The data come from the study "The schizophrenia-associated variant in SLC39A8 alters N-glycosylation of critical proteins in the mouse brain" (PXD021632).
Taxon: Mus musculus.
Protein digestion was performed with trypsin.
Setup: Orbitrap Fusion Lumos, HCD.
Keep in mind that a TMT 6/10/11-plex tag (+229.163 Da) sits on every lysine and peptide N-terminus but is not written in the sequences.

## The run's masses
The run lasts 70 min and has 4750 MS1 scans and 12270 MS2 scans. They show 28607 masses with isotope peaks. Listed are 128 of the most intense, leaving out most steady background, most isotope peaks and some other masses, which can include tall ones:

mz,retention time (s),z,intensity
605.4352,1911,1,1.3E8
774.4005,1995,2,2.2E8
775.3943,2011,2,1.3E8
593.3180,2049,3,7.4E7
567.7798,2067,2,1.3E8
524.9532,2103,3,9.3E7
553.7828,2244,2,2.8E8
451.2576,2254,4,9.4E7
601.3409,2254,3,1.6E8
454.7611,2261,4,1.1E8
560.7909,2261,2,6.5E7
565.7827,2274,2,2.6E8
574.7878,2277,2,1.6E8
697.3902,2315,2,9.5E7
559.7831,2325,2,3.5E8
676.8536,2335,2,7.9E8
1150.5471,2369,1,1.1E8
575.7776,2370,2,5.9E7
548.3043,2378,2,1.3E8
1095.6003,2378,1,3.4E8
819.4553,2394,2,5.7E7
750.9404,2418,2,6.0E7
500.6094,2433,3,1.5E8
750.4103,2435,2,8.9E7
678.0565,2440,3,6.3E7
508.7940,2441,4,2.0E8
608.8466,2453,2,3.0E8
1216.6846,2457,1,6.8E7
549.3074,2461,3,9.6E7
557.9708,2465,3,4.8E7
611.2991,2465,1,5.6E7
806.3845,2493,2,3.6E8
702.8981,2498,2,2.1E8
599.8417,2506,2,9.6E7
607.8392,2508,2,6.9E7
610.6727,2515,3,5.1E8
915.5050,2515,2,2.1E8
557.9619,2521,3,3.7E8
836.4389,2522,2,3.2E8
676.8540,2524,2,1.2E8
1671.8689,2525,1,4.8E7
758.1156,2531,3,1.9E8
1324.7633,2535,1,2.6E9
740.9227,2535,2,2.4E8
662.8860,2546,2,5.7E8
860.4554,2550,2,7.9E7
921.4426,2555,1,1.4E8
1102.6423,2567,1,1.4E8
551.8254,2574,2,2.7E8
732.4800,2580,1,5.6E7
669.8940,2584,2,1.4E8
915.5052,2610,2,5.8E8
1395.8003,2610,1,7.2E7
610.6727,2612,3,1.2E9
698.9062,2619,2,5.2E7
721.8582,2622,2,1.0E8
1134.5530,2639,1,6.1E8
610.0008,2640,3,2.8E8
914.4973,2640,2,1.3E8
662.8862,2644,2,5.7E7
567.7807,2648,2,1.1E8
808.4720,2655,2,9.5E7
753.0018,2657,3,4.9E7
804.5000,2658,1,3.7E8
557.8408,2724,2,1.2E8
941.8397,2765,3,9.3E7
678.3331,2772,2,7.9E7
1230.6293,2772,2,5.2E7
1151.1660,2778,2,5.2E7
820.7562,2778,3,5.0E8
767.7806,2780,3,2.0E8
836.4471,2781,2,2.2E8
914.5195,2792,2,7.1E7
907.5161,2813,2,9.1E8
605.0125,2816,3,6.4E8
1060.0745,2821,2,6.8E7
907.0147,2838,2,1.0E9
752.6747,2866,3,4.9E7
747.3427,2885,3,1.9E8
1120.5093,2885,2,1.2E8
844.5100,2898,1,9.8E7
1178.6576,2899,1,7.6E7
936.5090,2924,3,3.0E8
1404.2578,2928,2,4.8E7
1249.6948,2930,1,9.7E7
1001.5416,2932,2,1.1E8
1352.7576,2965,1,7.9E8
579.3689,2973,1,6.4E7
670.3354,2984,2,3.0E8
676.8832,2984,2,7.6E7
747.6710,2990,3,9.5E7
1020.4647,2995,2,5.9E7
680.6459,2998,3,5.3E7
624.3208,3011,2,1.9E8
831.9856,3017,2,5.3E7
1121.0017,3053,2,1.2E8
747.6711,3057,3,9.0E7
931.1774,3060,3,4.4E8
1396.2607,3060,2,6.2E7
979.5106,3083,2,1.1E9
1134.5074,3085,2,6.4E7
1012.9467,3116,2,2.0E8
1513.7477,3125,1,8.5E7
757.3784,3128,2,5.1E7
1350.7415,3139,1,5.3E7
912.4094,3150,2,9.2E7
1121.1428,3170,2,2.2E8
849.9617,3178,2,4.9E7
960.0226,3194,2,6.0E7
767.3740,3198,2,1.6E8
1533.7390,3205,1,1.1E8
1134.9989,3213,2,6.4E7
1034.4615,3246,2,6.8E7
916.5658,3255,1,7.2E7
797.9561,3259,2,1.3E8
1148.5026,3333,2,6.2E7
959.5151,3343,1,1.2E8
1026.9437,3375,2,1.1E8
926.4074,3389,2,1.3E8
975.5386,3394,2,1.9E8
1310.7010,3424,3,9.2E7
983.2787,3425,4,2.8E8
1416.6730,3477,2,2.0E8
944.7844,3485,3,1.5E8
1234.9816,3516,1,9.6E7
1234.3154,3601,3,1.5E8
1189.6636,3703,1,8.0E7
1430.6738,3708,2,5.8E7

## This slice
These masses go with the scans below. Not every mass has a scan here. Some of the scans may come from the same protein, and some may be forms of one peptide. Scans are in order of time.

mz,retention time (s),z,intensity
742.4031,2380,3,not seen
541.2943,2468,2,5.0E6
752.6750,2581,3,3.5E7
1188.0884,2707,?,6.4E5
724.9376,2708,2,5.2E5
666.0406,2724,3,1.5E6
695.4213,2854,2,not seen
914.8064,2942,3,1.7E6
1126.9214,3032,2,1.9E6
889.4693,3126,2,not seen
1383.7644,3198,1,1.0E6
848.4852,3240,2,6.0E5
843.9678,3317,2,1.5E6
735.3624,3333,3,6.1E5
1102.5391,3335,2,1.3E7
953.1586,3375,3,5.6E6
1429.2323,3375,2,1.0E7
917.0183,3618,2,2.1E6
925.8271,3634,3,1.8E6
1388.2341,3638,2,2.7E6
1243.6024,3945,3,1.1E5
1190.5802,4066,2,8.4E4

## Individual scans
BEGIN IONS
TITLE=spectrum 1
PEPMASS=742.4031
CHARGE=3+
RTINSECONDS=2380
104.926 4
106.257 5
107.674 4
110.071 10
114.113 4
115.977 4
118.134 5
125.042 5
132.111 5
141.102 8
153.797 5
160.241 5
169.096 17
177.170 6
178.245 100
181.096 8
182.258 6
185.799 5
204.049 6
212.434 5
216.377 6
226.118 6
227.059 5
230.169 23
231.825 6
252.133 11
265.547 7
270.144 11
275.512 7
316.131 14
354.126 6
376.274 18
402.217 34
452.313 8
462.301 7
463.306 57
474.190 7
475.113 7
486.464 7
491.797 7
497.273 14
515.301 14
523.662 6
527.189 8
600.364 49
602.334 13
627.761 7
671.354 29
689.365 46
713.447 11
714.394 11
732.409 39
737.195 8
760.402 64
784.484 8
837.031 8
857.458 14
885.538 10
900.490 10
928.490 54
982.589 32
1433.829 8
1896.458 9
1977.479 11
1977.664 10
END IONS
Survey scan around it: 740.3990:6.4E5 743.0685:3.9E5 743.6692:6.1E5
Marked peaks:
760.402  b6
463.306  y2
928.490  b8
600.364  y3
689.365  b5
732.409  a6
402.217  b2
982.589  y7
671.354  b5-18
230.169  cleaved tag
376.274  y1
169.096  internal AP
316.131  internal PAM[Oxidation]
515.301  b3
857.458  b7
602.334  b4
252.133  internal PTA-18
713.447  y4
270.144  internal PTA
885.538  y6
110.071  Imm-H
900.490  a8
141.102  internal AP-28
784.484  y5
491.797  y7(2+)
Possible sequences:
#1 GN[Deamidated]LSSAPAPAM[Oxidation]PTALHSK: tentative
#2 GN[Deamidated]ISSAPAPAM[Oxidation]PTALHSK: tentative
Mass alone cannot separate the I and L versions.
From: Neuronal pentraxin receptor (Nptxr, Q99J85)

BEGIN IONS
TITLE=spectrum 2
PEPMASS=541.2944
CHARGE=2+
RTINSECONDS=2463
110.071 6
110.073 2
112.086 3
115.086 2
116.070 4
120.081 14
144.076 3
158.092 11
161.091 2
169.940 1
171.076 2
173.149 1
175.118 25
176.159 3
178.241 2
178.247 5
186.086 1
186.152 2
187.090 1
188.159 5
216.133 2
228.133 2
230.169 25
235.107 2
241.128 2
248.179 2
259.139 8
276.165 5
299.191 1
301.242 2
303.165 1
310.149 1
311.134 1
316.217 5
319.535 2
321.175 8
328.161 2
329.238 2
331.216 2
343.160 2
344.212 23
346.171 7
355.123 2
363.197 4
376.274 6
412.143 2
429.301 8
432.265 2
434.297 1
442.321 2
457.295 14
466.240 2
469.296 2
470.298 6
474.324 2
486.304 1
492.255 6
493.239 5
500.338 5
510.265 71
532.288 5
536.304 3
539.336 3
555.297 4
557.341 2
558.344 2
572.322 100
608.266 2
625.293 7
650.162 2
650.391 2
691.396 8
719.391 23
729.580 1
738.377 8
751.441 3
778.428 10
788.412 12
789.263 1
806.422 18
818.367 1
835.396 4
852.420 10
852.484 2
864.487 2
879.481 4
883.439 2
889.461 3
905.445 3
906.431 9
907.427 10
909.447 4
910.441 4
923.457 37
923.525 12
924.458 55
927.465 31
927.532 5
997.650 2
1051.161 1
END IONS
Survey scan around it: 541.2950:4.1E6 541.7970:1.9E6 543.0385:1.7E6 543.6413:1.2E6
Marked peaks:
572.322  b3
510.265  y4
175.118  y1
230.169  cleaved tag
344.212  b1
719.391  b4
806.422  b5
120.081  Imm-F
457.295  b2
788.412  b5-18
158.092  y1-17
778.428  a5
738.377  y6
691.396  a4
259.139  y2-17
429.301  a2
346.171  y3-17
625.293  y5
492.255  y4-18
316.217  a1
493.239  y4-17
532.288  prec-18(2+)
276.165  y2
555.297  b3-17
363.197  y3
112.086  Imm-R-17
889.461  b6-18
235.107  internal FS
608.266  y5-17
Possible sequences:
#1 NLN[Deamidated]FSTR: firm
From: Neuronal cell adhesion molecule (Nrcam, Q810U4)

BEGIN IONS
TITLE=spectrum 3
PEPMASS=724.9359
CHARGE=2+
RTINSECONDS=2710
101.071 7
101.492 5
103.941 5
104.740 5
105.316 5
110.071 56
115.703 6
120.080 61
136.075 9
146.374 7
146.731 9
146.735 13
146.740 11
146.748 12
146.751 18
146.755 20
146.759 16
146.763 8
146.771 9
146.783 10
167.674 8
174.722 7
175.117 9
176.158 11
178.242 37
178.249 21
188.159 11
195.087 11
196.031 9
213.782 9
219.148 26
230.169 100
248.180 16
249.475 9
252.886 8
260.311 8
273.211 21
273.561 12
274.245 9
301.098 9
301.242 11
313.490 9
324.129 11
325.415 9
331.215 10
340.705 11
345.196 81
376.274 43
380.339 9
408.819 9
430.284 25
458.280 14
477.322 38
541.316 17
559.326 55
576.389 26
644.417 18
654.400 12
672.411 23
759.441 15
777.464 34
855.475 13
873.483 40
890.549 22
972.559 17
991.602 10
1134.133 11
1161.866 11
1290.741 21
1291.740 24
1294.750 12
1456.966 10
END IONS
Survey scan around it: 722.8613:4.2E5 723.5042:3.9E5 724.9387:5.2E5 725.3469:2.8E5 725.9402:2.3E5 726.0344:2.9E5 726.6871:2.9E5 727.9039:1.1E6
Marked peaks:
230.169  cleaved tag
345.196  b1
559.326  b3
376.274  y1
873.483  b6
477.322  y2
777.464  y5
576.389  y3
430.284  a2
672.411  b4
890.549  y6
644.417  a4
541.316  b3-18
972.559  b7
759.441  b5
458.280  b2
855.475  b6-18
654.400  b4-18
991.602  y7
Possible sequences:
#1 N[Deamidated]ITISNVTK: firm
From: Tenascin-R (Tnr, Q8BYI9)

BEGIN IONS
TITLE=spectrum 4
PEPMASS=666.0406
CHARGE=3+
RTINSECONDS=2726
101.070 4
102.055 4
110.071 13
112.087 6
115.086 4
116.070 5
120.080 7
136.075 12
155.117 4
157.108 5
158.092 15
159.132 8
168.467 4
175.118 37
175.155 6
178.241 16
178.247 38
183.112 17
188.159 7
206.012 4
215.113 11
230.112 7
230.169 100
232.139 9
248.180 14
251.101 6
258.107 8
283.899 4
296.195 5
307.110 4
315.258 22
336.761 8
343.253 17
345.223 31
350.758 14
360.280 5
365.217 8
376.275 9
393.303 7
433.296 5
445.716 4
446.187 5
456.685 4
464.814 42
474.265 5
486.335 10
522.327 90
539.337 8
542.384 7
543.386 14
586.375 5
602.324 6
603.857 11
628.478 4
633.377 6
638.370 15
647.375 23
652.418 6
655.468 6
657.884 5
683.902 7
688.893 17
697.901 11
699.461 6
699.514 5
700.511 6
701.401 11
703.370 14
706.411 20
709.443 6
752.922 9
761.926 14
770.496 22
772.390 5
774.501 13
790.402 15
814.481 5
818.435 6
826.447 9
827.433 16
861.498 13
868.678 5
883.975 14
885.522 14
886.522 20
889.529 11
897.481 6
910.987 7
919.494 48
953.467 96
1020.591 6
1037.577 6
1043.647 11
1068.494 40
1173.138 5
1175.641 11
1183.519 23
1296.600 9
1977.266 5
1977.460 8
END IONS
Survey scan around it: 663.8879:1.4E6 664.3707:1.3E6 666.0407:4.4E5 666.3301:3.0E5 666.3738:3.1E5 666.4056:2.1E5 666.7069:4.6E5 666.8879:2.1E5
Marked peaks:
230.169  cleaved tag
953.467  y8
522.327  b5(2+)
464.814  b4(2+)
1068.494  y9
175.118  y1
345.223  y3
647.375  b7(2+)
1183.519  y10
315.258  a1
688.893  b8-18(2+)
343.253  b1
827.433  y12(2+)
158.092  y1-17
638.370  b7-18(2+)
790.402  y7
703.370  y6
761.926  b9(2+)
350.758  b2(2+)
136.075  Imm-Y
701.401  internal KLDN[Deamidated]
1043.647  b5
697.901  b8(2+)
215.113  y2-17
603.857  b6(2+)
232.139  y2
1296.600  y11
752.922  b9-18(2+)
826.447  b10(2+)
258.107  internal QE
230.112  internal TQ
700.511  b2
112.087  Imm-R-17
251.101  internal YS
602.324  y5
818.435  y12-18(2+)
474.265  y4
586.375  internal KLD
446.187  internal STQE
772.390  y7-18
157.108  y1-18
102.055  Imm-E
101.070  Imm-Q
Possible sequences:
#1 IKLDN[Deamidated]YSTQELGR: firm
From: 5'-nucleotidase (Nt5e, Q61503)

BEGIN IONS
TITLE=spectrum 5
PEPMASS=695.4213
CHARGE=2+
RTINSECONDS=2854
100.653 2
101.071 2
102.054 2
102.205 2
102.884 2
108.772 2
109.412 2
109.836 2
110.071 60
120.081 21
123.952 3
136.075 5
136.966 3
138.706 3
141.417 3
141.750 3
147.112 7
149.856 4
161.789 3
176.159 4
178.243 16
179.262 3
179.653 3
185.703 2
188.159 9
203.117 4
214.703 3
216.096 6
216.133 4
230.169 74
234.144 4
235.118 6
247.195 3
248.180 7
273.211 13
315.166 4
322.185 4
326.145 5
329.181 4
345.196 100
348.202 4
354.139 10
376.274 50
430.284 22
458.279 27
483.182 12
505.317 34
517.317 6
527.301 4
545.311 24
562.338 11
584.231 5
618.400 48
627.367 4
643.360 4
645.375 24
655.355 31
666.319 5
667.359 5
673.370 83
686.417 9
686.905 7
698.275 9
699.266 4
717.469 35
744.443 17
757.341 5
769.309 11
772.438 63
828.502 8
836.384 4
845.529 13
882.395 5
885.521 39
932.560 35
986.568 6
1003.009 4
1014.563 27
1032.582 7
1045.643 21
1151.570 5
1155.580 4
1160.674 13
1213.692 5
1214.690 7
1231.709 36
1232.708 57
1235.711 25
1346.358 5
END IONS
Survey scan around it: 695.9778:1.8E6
Marked peaks:
345.196  b1
673.370  b4
230.169  cleaved tag
772.438  b5
376.274  y1
618.400  y3
885.521  b6
932.560  y6
717.469  y4
505.317  y2
655.355  b4-18
458.279  b2
1014.563  b7
645.375  a4
545.311  b3
430.284  a2
1045.643  y7
744.443  a5
845.529  y5
686.417  prec-18(2+)
828.502  y5-17
686.905  prec-17(2+)
517.317  a3
216.096  internal SQ
986.568  a7
329.181  internal ISQ
315.166  internal SQV
527.301  b3-18
101.071  Imm-Q
102.054  Imm-E
Possible sequences:
#1 N[Deamidated]ISQVLEK: firm
From: Disintegrin and metalloproteinase domain-containing protein 10 (Adam10, O35598)

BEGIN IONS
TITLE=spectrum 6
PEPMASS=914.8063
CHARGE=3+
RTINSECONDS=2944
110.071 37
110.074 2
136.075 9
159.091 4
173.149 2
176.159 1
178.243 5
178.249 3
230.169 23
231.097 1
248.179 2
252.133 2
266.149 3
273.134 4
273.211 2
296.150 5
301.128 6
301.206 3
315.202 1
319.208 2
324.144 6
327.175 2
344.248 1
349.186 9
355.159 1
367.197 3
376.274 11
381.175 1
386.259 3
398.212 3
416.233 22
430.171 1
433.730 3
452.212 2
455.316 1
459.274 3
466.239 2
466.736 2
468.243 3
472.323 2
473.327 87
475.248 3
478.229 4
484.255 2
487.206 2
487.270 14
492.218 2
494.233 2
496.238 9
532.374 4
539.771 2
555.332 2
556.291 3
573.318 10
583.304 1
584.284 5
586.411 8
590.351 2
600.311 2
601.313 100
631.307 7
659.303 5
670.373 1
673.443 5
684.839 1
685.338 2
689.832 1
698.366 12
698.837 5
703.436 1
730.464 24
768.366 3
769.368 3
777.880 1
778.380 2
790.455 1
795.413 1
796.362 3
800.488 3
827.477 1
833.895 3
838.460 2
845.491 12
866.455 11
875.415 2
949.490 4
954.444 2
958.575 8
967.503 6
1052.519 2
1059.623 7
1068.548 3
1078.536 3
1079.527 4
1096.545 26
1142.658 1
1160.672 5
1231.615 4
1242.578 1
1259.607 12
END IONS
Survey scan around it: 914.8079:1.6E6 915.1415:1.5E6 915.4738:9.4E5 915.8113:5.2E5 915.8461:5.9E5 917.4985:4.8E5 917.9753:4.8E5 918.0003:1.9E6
Marked peaks:
601.313  b4
473.327  y2
110.071  Imm-H
1096.545  b9
730.464  y5
230.169  cleaved tag
416.233  b2
487.270  b3
1259.607  b10
698.366  b5
845.491  y6
376.274  y1
866.455  b7
573.318  a4
496.238  internal PPATE
136.075  Imm-Y
958.575  y7
586.411  y3
1059.623  y8
324.144  internal HW
967.503  b8
301.128  internal YH
1160.672  y9
659.303  internal PPATEY
296.150  internal HW-28
584.284  b4-17
698.837  b11(2+)
673.443  y4
273.134  internal YH-28
159.091  Imm-W
1079.527  b9-17
1231.615  a10
266.149  internal PPA
367.197  internal PPAT
1078.536  b9-18
301.206  b1
1068.548  a9
459.274  a3
273.211  a1
838.460  a7
487.206  internal YHW
455.316  y2-18
827.477  y6-18
231.097  internal TE
583.304  b4-18
795.413  b6
1142.658  y9-18
430.171  internal EYH
670.373  a5
1242.578  b10-17
689.832  b11-18(2+)
Possible sequences:
#1 ADANPPATEYHWTTLN[Deamidated]GSLPK: firm
From: Nectin-1 (Nectin1, Q9JKF6)

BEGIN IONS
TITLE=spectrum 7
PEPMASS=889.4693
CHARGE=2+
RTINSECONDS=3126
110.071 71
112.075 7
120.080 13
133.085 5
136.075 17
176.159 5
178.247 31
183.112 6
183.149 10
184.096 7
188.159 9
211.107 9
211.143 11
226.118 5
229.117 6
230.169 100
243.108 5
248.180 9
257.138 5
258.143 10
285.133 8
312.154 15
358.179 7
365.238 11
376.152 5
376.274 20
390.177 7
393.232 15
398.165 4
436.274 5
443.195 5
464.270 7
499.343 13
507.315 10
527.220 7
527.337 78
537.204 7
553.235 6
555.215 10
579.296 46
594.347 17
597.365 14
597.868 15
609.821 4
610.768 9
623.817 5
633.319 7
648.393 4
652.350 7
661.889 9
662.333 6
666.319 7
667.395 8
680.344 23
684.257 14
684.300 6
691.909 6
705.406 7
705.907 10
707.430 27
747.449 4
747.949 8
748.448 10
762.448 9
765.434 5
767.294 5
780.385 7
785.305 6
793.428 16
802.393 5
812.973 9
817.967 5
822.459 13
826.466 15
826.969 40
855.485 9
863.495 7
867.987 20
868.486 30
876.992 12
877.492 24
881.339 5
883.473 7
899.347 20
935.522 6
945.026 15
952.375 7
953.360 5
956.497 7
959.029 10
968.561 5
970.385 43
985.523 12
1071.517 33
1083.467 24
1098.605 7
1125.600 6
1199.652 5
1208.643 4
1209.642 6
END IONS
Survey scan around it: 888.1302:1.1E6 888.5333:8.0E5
Marked peaks:
230.169  cleaved tag
579.296  b3
1071.517  b7
707.430  y4
680.344  b4
376.274  y1
136.075  Imm-Y
594.347  y3
793.428  b5
393.232  b1
822.459  y5
985.523  y6
365.238  a1
507.315  y2
956.497  b6
464.270  b2
652.350  a4
1098.605  y7
662.333  b4-18
765.434  a5
1199.652  y8
436.274  a2
Possible sequences:
#1 YADTIYN[Deamidated]ISMK: firm
From: Glutamate carboxypeptidase 2 (Folh1, O35409)

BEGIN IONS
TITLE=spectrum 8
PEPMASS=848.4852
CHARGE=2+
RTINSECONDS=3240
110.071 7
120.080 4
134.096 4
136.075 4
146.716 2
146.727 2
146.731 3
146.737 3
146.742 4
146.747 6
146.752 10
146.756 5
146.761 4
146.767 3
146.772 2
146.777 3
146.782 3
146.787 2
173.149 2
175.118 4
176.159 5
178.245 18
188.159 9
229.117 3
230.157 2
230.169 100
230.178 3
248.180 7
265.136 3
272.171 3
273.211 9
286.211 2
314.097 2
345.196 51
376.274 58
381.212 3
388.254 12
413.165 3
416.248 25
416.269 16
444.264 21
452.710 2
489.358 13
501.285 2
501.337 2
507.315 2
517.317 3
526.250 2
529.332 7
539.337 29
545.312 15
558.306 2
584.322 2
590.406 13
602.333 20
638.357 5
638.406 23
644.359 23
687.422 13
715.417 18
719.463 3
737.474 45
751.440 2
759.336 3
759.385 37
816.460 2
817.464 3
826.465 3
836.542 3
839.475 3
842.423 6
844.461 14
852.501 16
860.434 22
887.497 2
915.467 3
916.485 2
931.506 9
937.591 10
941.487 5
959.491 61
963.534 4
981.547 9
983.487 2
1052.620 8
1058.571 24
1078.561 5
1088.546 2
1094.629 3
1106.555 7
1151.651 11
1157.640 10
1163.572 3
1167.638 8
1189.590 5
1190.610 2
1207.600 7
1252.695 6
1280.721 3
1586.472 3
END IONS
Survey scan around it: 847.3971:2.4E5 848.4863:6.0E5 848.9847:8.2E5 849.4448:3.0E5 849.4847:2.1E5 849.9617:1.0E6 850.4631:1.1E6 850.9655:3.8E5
Marked peaks:
230.169  cleaved tag
376.274  y1
737.474  y4
759.385  b4
539.337  y2
416.248  b1
1058.571  b7
638.406  y3
644.359  b3
860.434  b5
388.254  a1
937.591  y6
1157.640  b8
1167.638  y8
1052.620  y7
529.332  b2
842.423  b5-18
941.487  b6-18
136.075  Imm-Y
839.475  prec-18(2+)
836.542  y5
719.463  y4-18
1280.721  y9
229.117  internal IN[Deamidated]
501.337  a2
584.322  y8(2+)
Possible sequences:
#1 WIN[Deamidated]DTVVVYK: firm
From: Inactive dipeptidyl peptidase 10 (Dpp10, Q6NXK7)

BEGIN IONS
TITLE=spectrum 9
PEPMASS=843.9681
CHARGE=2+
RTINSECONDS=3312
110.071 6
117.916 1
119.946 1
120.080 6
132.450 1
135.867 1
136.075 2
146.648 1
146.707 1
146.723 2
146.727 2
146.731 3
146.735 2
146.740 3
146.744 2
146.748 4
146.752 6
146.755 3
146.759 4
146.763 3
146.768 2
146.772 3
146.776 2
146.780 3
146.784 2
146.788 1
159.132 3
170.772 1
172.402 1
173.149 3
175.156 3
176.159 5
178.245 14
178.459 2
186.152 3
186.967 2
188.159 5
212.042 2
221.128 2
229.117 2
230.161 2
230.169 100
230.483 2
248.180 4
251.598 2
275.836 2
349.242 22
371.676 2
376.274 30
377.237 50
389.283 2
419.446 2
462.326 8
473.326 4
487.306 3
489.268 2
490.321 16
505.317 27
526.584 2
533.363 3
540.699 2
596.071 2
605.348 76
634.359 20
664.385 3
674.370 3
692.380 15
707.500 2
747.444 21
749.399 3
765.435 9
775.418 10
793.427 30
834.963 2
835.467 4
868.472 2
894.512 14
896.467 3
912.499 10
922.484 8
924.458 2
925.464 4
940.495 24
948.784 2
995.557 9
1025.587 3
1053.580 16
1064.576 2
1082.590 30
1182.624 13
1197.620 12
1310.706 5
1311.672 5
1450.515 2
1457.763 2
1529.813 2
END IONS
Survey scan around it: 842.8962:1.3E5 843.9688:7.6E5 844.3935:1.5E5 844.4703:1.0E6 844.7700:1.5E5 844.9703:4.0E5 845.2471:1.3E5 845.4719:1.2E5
Marked peaks:
230.169  cleaved tag
605.348  b3
377.237  b1
376.274  y1
793.427  b5
1082.590  y7
505.317  y2
940.495  b6
349.242  a1
747.444  y4
634.359  y3
1053.580  b7
490.321  b2
692.380  b4
894.512  y5
1182.624  b8
1197.620  y8
912.499  a6
775.418  b5-18
995.557  y6
765.435  a5
462.326  a2
922.484  b6-18
120.080  Imm-F
1310.706  y9
1311.672  b9
835.467  prec-18(2+) isotope
1025.587  a7
487.306  y2-18
674.370  b4-18
664.385  a4
834.963  prec-18(2+)
1064.576  y7-18
229.117  internal IN[Deamidated]
Possible sequences:
#1 FIN[Deamidated]STFLEQ[Deamidated]K: firm
From: Synaptic vesicle glycoprotein 2B (Sv2b, Q8BG39)

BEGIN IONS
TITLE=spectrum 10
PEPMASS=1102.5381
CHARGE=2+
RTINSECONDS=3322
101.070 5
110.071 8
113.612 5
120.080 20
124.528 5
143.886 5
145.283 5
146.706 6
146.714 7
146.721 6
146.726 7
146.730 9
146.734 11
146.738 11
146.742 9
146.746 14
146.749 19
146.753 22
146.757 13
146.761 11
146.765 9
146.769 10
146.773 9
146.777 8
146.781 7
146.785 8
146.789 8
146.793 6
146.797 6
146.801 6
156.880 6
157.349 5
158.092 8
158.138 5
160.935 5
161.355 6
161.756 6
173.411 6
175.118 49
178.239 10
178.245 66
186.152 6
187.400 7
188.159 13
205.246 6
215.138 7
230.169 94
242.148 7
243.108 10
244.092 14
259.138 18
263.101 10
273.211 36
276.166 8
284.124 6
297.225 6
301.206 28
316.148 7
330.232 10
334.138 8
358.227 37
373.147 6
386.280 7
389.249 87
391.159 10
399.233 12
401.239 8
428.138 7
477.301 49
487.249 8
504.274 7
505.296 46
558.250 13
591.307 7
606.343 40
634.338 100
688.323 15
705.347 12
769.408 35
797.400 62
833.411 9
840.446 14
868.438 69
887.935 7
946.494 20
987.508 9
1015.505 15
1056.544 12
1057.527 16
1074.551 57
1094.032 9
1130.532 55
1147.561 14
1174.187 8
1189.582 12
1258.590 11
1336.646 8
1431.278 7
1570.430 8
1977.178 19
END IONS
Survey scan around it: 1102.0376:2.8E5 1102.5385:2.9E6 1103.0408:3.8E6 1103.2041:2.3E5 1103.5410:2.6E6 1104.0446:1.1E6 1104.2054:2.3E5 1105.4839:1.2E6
Marked peaks:
634.338  b4
230.169  cleaved tag
389.249  y3
868.438  b6
797.400  b5
1074.551  y9
1130.532  b8
175.118  y1
477.301  a3
505.296  b3
606.343  a4
358.227  b2
273.211  a1
769.408  a5
301.206  b1
946.494  y8
120.080  Imm-F
259.138  y2-17
1057.527  y9-17
1015.505  b7
688.323  y6-17
840.446  a6
244.092  internal DQ
1189.582  y10
705.347  y6
1056.544  y9-18
1258.590  b9
391.159  internal FDQ
243.108  internal QN
330.232  a2
263.101  internal FD
833.411  y7
987.508  a7
1094.032  prec-17(2+)
1336.646  y11
334.138  internal GFE
276.166  y2
158.092  y1-17
487.249  y4-17
242.148  internal QL
316.148  internal SN[Deamidated]I
504.274  y4
591.307  y5
215.138  internal IT
101.070  Imm-Q
Possible sequences:
#1 AGFEYAFDQLQNSN[Deamidated]ITR: firm
From: Voltage-dependent calcium channel subunit alpha-2/delta-2 (Cacna2d2, Q6PHS9)

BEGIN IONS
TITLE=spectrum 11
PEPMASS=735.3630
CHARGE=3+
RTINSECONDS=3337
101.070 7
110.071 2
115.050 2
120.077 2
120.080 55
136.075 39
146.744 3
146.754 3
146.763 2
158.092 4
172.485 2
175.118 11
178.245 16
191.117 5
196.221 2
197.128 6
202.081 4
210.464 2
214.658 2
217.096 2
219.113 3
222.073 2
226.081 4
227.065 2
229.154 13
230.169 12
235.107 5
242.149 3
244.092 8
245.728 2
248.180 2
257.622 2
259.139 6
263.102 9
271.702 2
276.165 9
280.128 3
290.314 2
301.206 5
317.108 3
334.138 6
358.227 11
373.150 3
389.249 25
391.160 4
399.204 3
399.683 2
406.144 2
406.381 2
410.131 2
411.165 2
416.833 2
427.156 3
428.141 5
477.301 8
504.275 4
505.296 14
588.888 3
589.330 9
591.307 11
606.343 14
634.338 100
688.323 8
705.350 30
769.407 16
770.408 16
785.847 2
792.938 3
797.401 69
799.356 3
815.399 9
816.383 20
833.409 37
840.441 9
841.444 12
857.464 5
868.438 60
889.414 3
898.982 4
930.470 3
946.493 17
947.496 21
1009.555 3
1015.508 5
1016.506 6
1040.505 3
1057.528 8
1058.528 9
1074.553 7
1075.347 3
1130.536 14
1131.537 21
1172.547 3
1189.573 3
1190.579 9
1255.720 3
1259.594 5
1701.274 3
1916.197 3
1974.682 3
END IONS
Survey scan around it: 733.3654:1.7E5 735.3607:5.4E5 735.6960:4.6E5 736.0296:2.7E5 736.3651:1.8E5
Same neutral mass as scan 10, in a different charge state and at about the same time. Recurring here: that scan's y3, y4, y5, y6, y7, y8, y9 and y10.
Marked peaks:
634.338  b4
797.401  b5
868.438  b6
120.080  Imm-F
136.075  Imm-Y
833.409  y7
705.350  y6
389.249  y3
816.383  y7-17
946.493  y8
769.407  a5
505.296  b3
1130.536  b8
606.343  a4
230.169  cleaved tag
175.118  y1
358.227  b2
591.307  y5
840.441  a6
1058.528  y9-17 isotope
276.165  y2
263.102  internal FD
815.399  y7-18
688.323  y6-17
244.092  internal DQ
1057.528  y9-17
477.301  a3
1074.553  y9
101.070  Imm-Q
334.138  internal GFE
1016.506  b7 isotope
259.139  y2-17
191.117  internal AF-28
1015.508  b7
301.206  b1
235.107  internal YA
504.275  y4
158.092  y1-17
391.160  internal FDQ
202.081  internal NS
1189.573  y10
242.149  internal QL
219.113  internal AF
317.108  internal NSN[Deamidated]
1172.547  y10-17
Possible sequences:
#1 AGFEYAFDQLQNSN[Deamidated]ITR: firm
From: Voltage-dependent calcium channel subunit alpha-2/delta-2 (Cacna2d2, Q6PHS9)

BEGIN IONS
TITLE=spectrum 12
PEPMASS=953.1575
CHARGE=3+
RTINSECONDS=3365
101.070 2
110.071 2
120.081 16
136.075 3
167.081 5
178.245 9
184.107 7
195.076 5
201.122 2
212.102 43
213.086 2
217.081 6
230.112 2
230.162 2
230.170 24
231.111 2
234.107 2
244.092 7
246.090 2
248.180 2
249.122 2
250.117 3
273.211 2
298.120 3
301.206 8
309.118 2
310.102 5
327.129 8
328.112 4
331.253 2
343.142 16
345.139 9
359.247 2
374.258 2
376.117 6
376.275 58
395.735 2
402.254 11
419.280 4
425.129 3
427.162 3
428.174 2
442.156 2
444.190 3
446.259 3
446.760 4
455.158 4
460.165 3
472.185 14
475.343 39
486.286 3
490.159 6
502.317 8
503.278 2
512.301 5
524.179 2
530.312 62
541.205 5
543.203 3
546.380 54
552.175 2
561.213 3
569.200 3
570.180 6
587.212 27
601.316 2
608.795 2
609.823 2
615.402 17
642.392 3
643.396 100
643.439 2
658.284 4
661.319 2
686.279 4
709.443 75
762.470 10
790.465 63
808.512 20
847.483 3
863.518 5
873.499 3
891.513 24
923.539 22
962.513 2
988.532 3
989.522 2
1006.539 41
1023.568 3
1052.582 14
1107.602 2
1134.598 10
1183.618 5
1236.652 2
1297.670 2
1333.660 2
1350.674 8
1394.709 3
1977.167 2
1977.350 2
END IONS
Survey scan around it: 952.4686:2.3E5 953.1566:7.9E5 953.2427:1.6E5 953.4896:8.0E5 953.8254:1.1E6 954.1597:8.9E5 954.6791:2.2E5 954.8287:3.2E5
Marked peaks:
643.396  b4
709.443  y4
790.465  b5
530.312  b3
376.275  y1
546.380  y3
212.102  internal PN
1006.539  b7
475.343  y2
587.212  internal PNMED
230.170  cleaved tag
891.513  b6
923.539  y6
808.512  y5
615.402  a4
343.142  internal PNM
120.081  Imm-F
472.185  internal PNME
1052.582  y7
402.254  b2
762.470  a5
1134.598  b8
345.139  internal TN[Deamidated]Q
502.317  a3
1350.674  b10
327.129  internal TN[Deamidated]Q-18
301.206  b1
184.107  internal PN-28
244.092  internal N[Deamidated]Q
217.081  internal TN[Deamidated]
376.117  internal MED
490.159  internal NMED
512.301  b3-18
1183.618  y8
863.518  a6
686.279  internal PNMEDV
136.075  Imm-Y
873.499  b6-18
460.165  internal N[Deamidated]QTD
988.532  b7-18
1394.709  y10
246.090  internal NM
989.522  b7-18 isotope
249.122  internal FT
273.211  a1
230.112  internal TQ
101.070  Imm-Q
374.258  a2
1297.670  y9
231.111  internal FT-18
359.247  y1-17
Possible sequences:
#1 ATQLFTN[Deamidated]QTDIPNMEDVYAVK: firm
From: Leucine-rich glioma-inactivated protein 1 (Lgi1, Q9JIA1)

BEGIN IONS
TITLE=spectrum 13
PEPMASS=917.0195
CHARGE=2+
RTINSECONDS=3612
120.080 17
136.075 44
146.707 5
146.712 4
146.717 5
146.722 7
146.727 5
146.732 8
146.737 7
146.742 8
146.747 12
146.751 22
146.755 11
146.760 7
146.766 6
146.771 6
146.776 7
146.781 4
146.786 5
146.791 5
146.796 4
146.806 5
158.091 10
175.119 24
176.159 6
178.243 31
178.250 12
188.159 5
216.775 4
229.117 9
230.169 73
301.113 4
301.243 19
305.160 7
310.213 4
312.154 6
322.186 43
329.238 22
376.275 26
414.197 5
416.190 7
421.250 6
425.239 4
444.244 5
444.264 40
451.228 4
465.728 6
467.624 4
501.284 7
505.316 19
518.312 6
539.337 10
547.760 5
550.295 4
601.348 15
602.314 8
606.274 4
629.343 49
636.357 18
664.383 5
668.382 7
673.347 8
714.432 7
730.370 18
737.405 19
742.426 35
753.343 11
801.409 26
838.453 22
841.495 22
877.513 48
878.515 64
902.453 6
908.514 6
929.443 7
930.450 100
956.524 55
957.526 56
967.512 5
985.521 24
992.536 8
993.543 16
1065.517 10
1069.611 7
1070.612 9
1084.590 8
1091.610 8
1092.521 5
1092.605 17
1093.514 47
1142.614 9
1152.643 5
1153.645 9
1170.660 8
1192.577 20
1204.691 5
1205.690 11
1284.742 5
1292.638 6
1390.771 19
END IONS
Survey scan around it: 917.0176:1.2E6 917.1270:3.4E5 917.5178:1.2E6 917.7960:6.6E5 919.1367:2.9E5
Marked peaks:
230.169  cleaved tag
957.526  b7 isotope
956.524  b7
629.343  b4
877.513  y7
322.186  y2
444.264  b2
742.426  b5
175.119  y1
841.495  b6
329.238  b1
301.243  a1
120.080  Imm-F
601.348  a4
158.091  y1-17
1070.612  b8 isotope
992.536  y8
1170.660  b9
1091.610  y9
1069.611  b8
305.160  y2-17
501.284  b3
714.432  a5
908.514  prec-17(2+)
414.197  internal DGQL
1204.691  y10
1152.643  b9-18
550.295  y4
451.228  y3
301.113  internal DGQ
Possible sequences:
#1 VDGQLVN[Deamidated]LTLVEFR: firm
From: Contactin-associated protein 1 (Cntnap1, O54991)

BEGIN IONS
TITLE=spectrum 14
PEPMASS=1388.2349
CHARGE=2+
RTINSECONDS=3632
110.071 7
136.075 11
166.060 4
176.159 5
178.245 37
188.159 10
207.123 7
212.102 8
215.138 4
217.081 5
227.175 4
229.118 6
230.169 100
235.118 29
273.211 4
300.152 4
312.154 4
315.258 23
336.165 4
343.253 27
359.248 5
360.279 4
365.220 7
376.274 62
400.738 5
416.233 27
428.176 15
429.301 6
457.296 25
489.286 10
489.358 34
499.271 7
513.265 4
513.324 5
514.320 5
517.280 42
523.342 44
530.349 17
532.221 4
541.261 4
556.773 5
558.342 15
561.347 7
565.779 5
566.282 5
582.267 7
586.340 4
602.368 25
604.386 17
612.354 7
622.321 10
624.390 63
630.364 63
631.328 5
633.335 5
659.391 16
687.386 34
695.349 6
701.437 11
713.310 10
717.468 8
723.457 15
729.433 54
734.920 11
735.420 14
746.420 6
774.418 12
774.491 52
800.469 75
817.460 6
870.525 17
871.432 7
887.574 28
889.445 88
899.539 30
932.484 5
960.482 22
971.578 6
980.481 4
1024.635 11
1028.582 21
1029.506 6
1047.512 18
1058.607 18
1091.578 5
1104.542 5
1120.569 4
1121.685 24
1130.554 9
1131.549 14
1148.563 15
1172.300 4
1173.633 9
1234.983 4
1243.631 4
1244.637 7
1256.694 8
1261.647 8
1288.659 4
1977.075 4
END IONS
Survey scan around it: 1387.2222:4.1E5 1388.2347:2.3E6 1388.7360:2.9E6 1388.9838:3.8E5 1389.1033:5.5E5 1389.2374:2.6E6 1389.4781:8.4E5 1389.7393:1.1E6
Marked peaks:
230.169  cleaved tag
889.445  b6
624.390  y3
376.274  y1
523.342  y2
687.386  b4
343.253  b1
457.296  b2
315.258  a1
960.482  b7
1058.607  y7
1047.512  b8
530.349  a3
870.525  y5
659.391  a4
723.457  y4
558.342  b3
1148.563  b9
774.418  b5
1173.633  y8
1130.554  b9-18
1261.647  b10
871.432  b6-18
1029.506  b8-18
971.578  y6
429.301  a2
746.420  a5
359.248  y1-17
932.484  a7
1120.569  a9
1288.659  y9
1243.631  b10-18
Possible sequences:
#1 LNTESN[Deamidated]ASTLLLDN[Deamidated]STFVTFK: firm
From: Inactive dipeptidyl peptidase 10 (Dpp10, Q6NXK7)

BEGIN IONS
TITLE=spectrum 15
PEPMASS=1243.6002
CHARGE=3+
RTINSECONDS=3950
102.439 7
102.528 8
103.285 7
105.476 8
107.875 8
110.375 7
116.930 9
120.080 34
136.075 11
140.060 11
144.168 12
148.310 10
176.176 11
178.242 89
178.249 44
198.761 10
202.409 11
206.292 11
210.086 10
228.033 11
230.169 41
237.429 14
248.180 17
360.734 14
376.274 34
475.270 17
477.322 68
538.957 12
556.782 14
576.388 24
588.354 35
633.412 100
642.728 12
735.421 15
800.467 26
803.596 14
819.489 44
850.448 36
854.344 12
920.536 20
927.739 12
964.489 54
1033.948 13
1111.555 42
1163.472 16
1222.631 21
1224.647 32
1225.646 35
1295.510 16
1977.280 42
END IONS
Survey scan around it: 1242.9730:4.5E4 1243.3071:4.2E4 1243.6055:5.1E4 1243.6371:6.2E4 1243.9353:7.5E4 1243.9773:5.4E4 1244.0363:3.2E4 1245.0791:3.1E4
Marked peaks:
633.412  y4
477.322  y2
964.489  b7
819.489  y5
1111.555  b8
230.169  cleaved tag
850.448  b6
588.354  b4
1225.646  b9 isotope
376.274  y1
120.080  Imm-F
1224.647  b9
576.388  y3
920.536  y6
475.270  b3
735.421  b5
136.075  Imm-Y
Possible sequences:
#1 SGTIFDNFLITN[Deamidated]DEAYAEEFGNETWGVTK isolated at M+1: tentative
#2 SGTIFDNFLITN[Deamidated]DEAYAEEFGN[Deamidated]ETWGVTK: speculative
From: Calreticulin (Calr, P14211), if the peptide is right

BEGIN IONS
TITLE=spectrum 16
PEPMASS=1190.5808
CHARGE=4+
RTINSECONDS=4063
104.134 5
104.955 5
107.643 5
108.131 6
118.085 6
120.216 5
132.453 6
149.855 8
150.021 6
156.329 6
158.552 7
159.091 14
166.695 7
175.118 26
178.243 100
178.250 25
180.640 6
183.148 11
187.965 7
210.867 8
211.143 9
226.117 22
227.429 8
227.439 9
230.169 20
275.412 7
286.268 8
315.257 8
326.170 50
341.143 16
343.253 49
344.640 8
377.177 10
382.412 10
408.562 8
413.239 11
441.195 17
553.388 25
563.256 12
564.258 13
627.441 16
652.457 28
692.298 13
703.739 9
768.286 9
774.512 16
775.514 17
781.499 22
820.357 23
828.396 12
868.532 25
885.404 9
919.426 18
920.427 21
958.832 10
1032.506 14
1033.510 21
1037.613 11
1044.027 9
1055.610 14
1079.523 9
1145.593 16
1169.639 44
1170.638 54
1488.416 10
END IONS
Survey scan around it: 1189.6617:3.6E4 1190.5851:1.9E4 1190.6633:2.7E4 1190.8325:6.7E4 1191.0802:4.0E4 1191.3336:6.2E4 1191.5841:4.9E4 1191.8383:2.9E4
Marked peaks:
1170.638  b8 isotope
326.170  internal DPL
343.253  b1
1169.639  b8
652.457  b4
175.118  y1
553.388  b3
868.532  b6
820.357  y6
781.499  b5
920.427  y7 isotope
230.169  cleaved tag
919.426  y7
441.195  internal DPLD
341.143  internal PQN[Deamidated]
1145.593  y9
159.091  Imm-W
1032.506  y8
692.298  y5
563.256  y4
377.177  y3
315.257  a1
Possible sequences:
#1 IPLVESWDPLDIPQN[Deamidated]STFEDQYSIGGPQEQILVQEWSDR: tentative
#2 IPLVESWDPLDIPQNSTFEDQYSIGGPQEQ[Deamidated]ILVQEWSDR: speculative
#3 IPLVESWDPLDIPQNSTFEDQYSIGGPQEQILVQEWSDR isolated at M+1: speculative
#4 IPLVESWDPLDIPQ[Deamidated]NSTFEDQYSIGGPQEQILVQEWSDR: speculative
The extra dalton could be deamidation or an isotope peak.
From: Mammalian ependymin-related protein 1 (Epdr1, Q99M71), if the peptide is right

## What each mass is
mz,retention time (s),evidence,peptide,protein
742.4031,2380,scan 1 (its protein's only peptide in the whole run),GN[Deamidated]LSSAPAPAM[Oxidation]PTALHSK (I or L uncertain),Nptxr (rests on one peptide)
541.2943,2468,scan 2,NLN[Deamidated]FSTR,Nrcam
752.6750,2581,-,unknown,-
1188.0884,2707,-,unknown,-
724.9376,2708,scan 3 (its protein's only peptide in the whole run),N[Deamidated]ITISNVTK,Tnr (rests on one peptide)
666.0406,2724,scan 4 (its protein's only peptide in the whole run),IKLDN[Deamidated]YSTQELGR,Nt5e (rests on one peptide)
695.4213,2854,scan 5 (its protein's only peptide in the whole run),N[Deamidated]ISQVLEK,Adam10 (rests on one peptide)
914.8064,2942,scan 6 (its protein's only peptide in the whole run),ADANPPATEYHWTTLN[Deamidated]GSLPK,Nectin1 (rests on one peptide)
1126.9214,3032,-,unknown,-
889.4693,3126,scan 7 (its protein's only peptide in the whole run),YADTIYN[Deamidated]ISMK,Folh1 (rests on one peptide)
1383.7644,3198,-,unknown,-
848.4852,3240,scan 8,WIN[Deamidated]DTVVVYK,Dpp10
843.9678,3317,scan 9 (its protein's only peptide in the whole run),FIN[Deamidated]STFLEQ[Deamidated]K,Sv2b (rests on one peptide)
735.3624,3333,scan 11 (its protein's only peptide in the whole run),AGFEYAFDQLQNSN[Deamidated]ITR,Cacna2d2 (rests on one peptide)
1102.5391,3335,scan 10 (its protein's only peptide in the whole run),AGFEYAFDQLQNSN[Deamidated]ITR,Cacna2d2 (rests on one peptide)
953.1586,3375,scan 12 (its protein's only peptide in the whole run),ATQLFTN[Deamidated]QTDIPNMEDVYAVK,Lgi1 (rests on one peptide)
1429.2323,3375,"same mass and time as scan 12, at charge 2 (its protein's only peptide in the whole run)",ATQLFTN[Deamidated]QTDIPNMEDVYAVK,Lgi1 (rests on one peptide)
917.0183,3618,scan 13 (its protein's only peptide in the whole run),VDGQLVN[Deamidated]LTLVEFR,Cntnap1 (rests on one peptide)
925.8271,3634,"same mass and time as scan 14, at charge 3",LNTESN[Deamidated]ASTLLLDN[Deamidated]STFVTFK,Dpp10
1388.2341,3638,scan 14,LNTESN[Deamidated]ASTLLLDN[Deamidated]STFVTFK,Dpp10
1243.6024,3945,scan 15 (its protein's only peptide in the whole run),SGTIFDNFLITN[Deamidated]DEAYAEEFGNETWGVTK isolated at M+1 (uncertain),"Calr, if the peptide is right (rests on one peptide)"
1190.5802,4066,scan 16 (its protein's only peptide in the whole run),IPLVESWDPLDIPQN[Deamidated]STFEDQYSIGGPQEQILVQEWSDR (only a guess),"Epdr1, if the peptide is right (rests on one peptide)"

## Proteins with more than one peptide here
- Scans 8 and 14: 2 peptides of Inactive dipeptidyl peptidase 10 (Dpp10, Q6NXK7). These scans cover residues 89-98 and 107-127 of its 797 residues.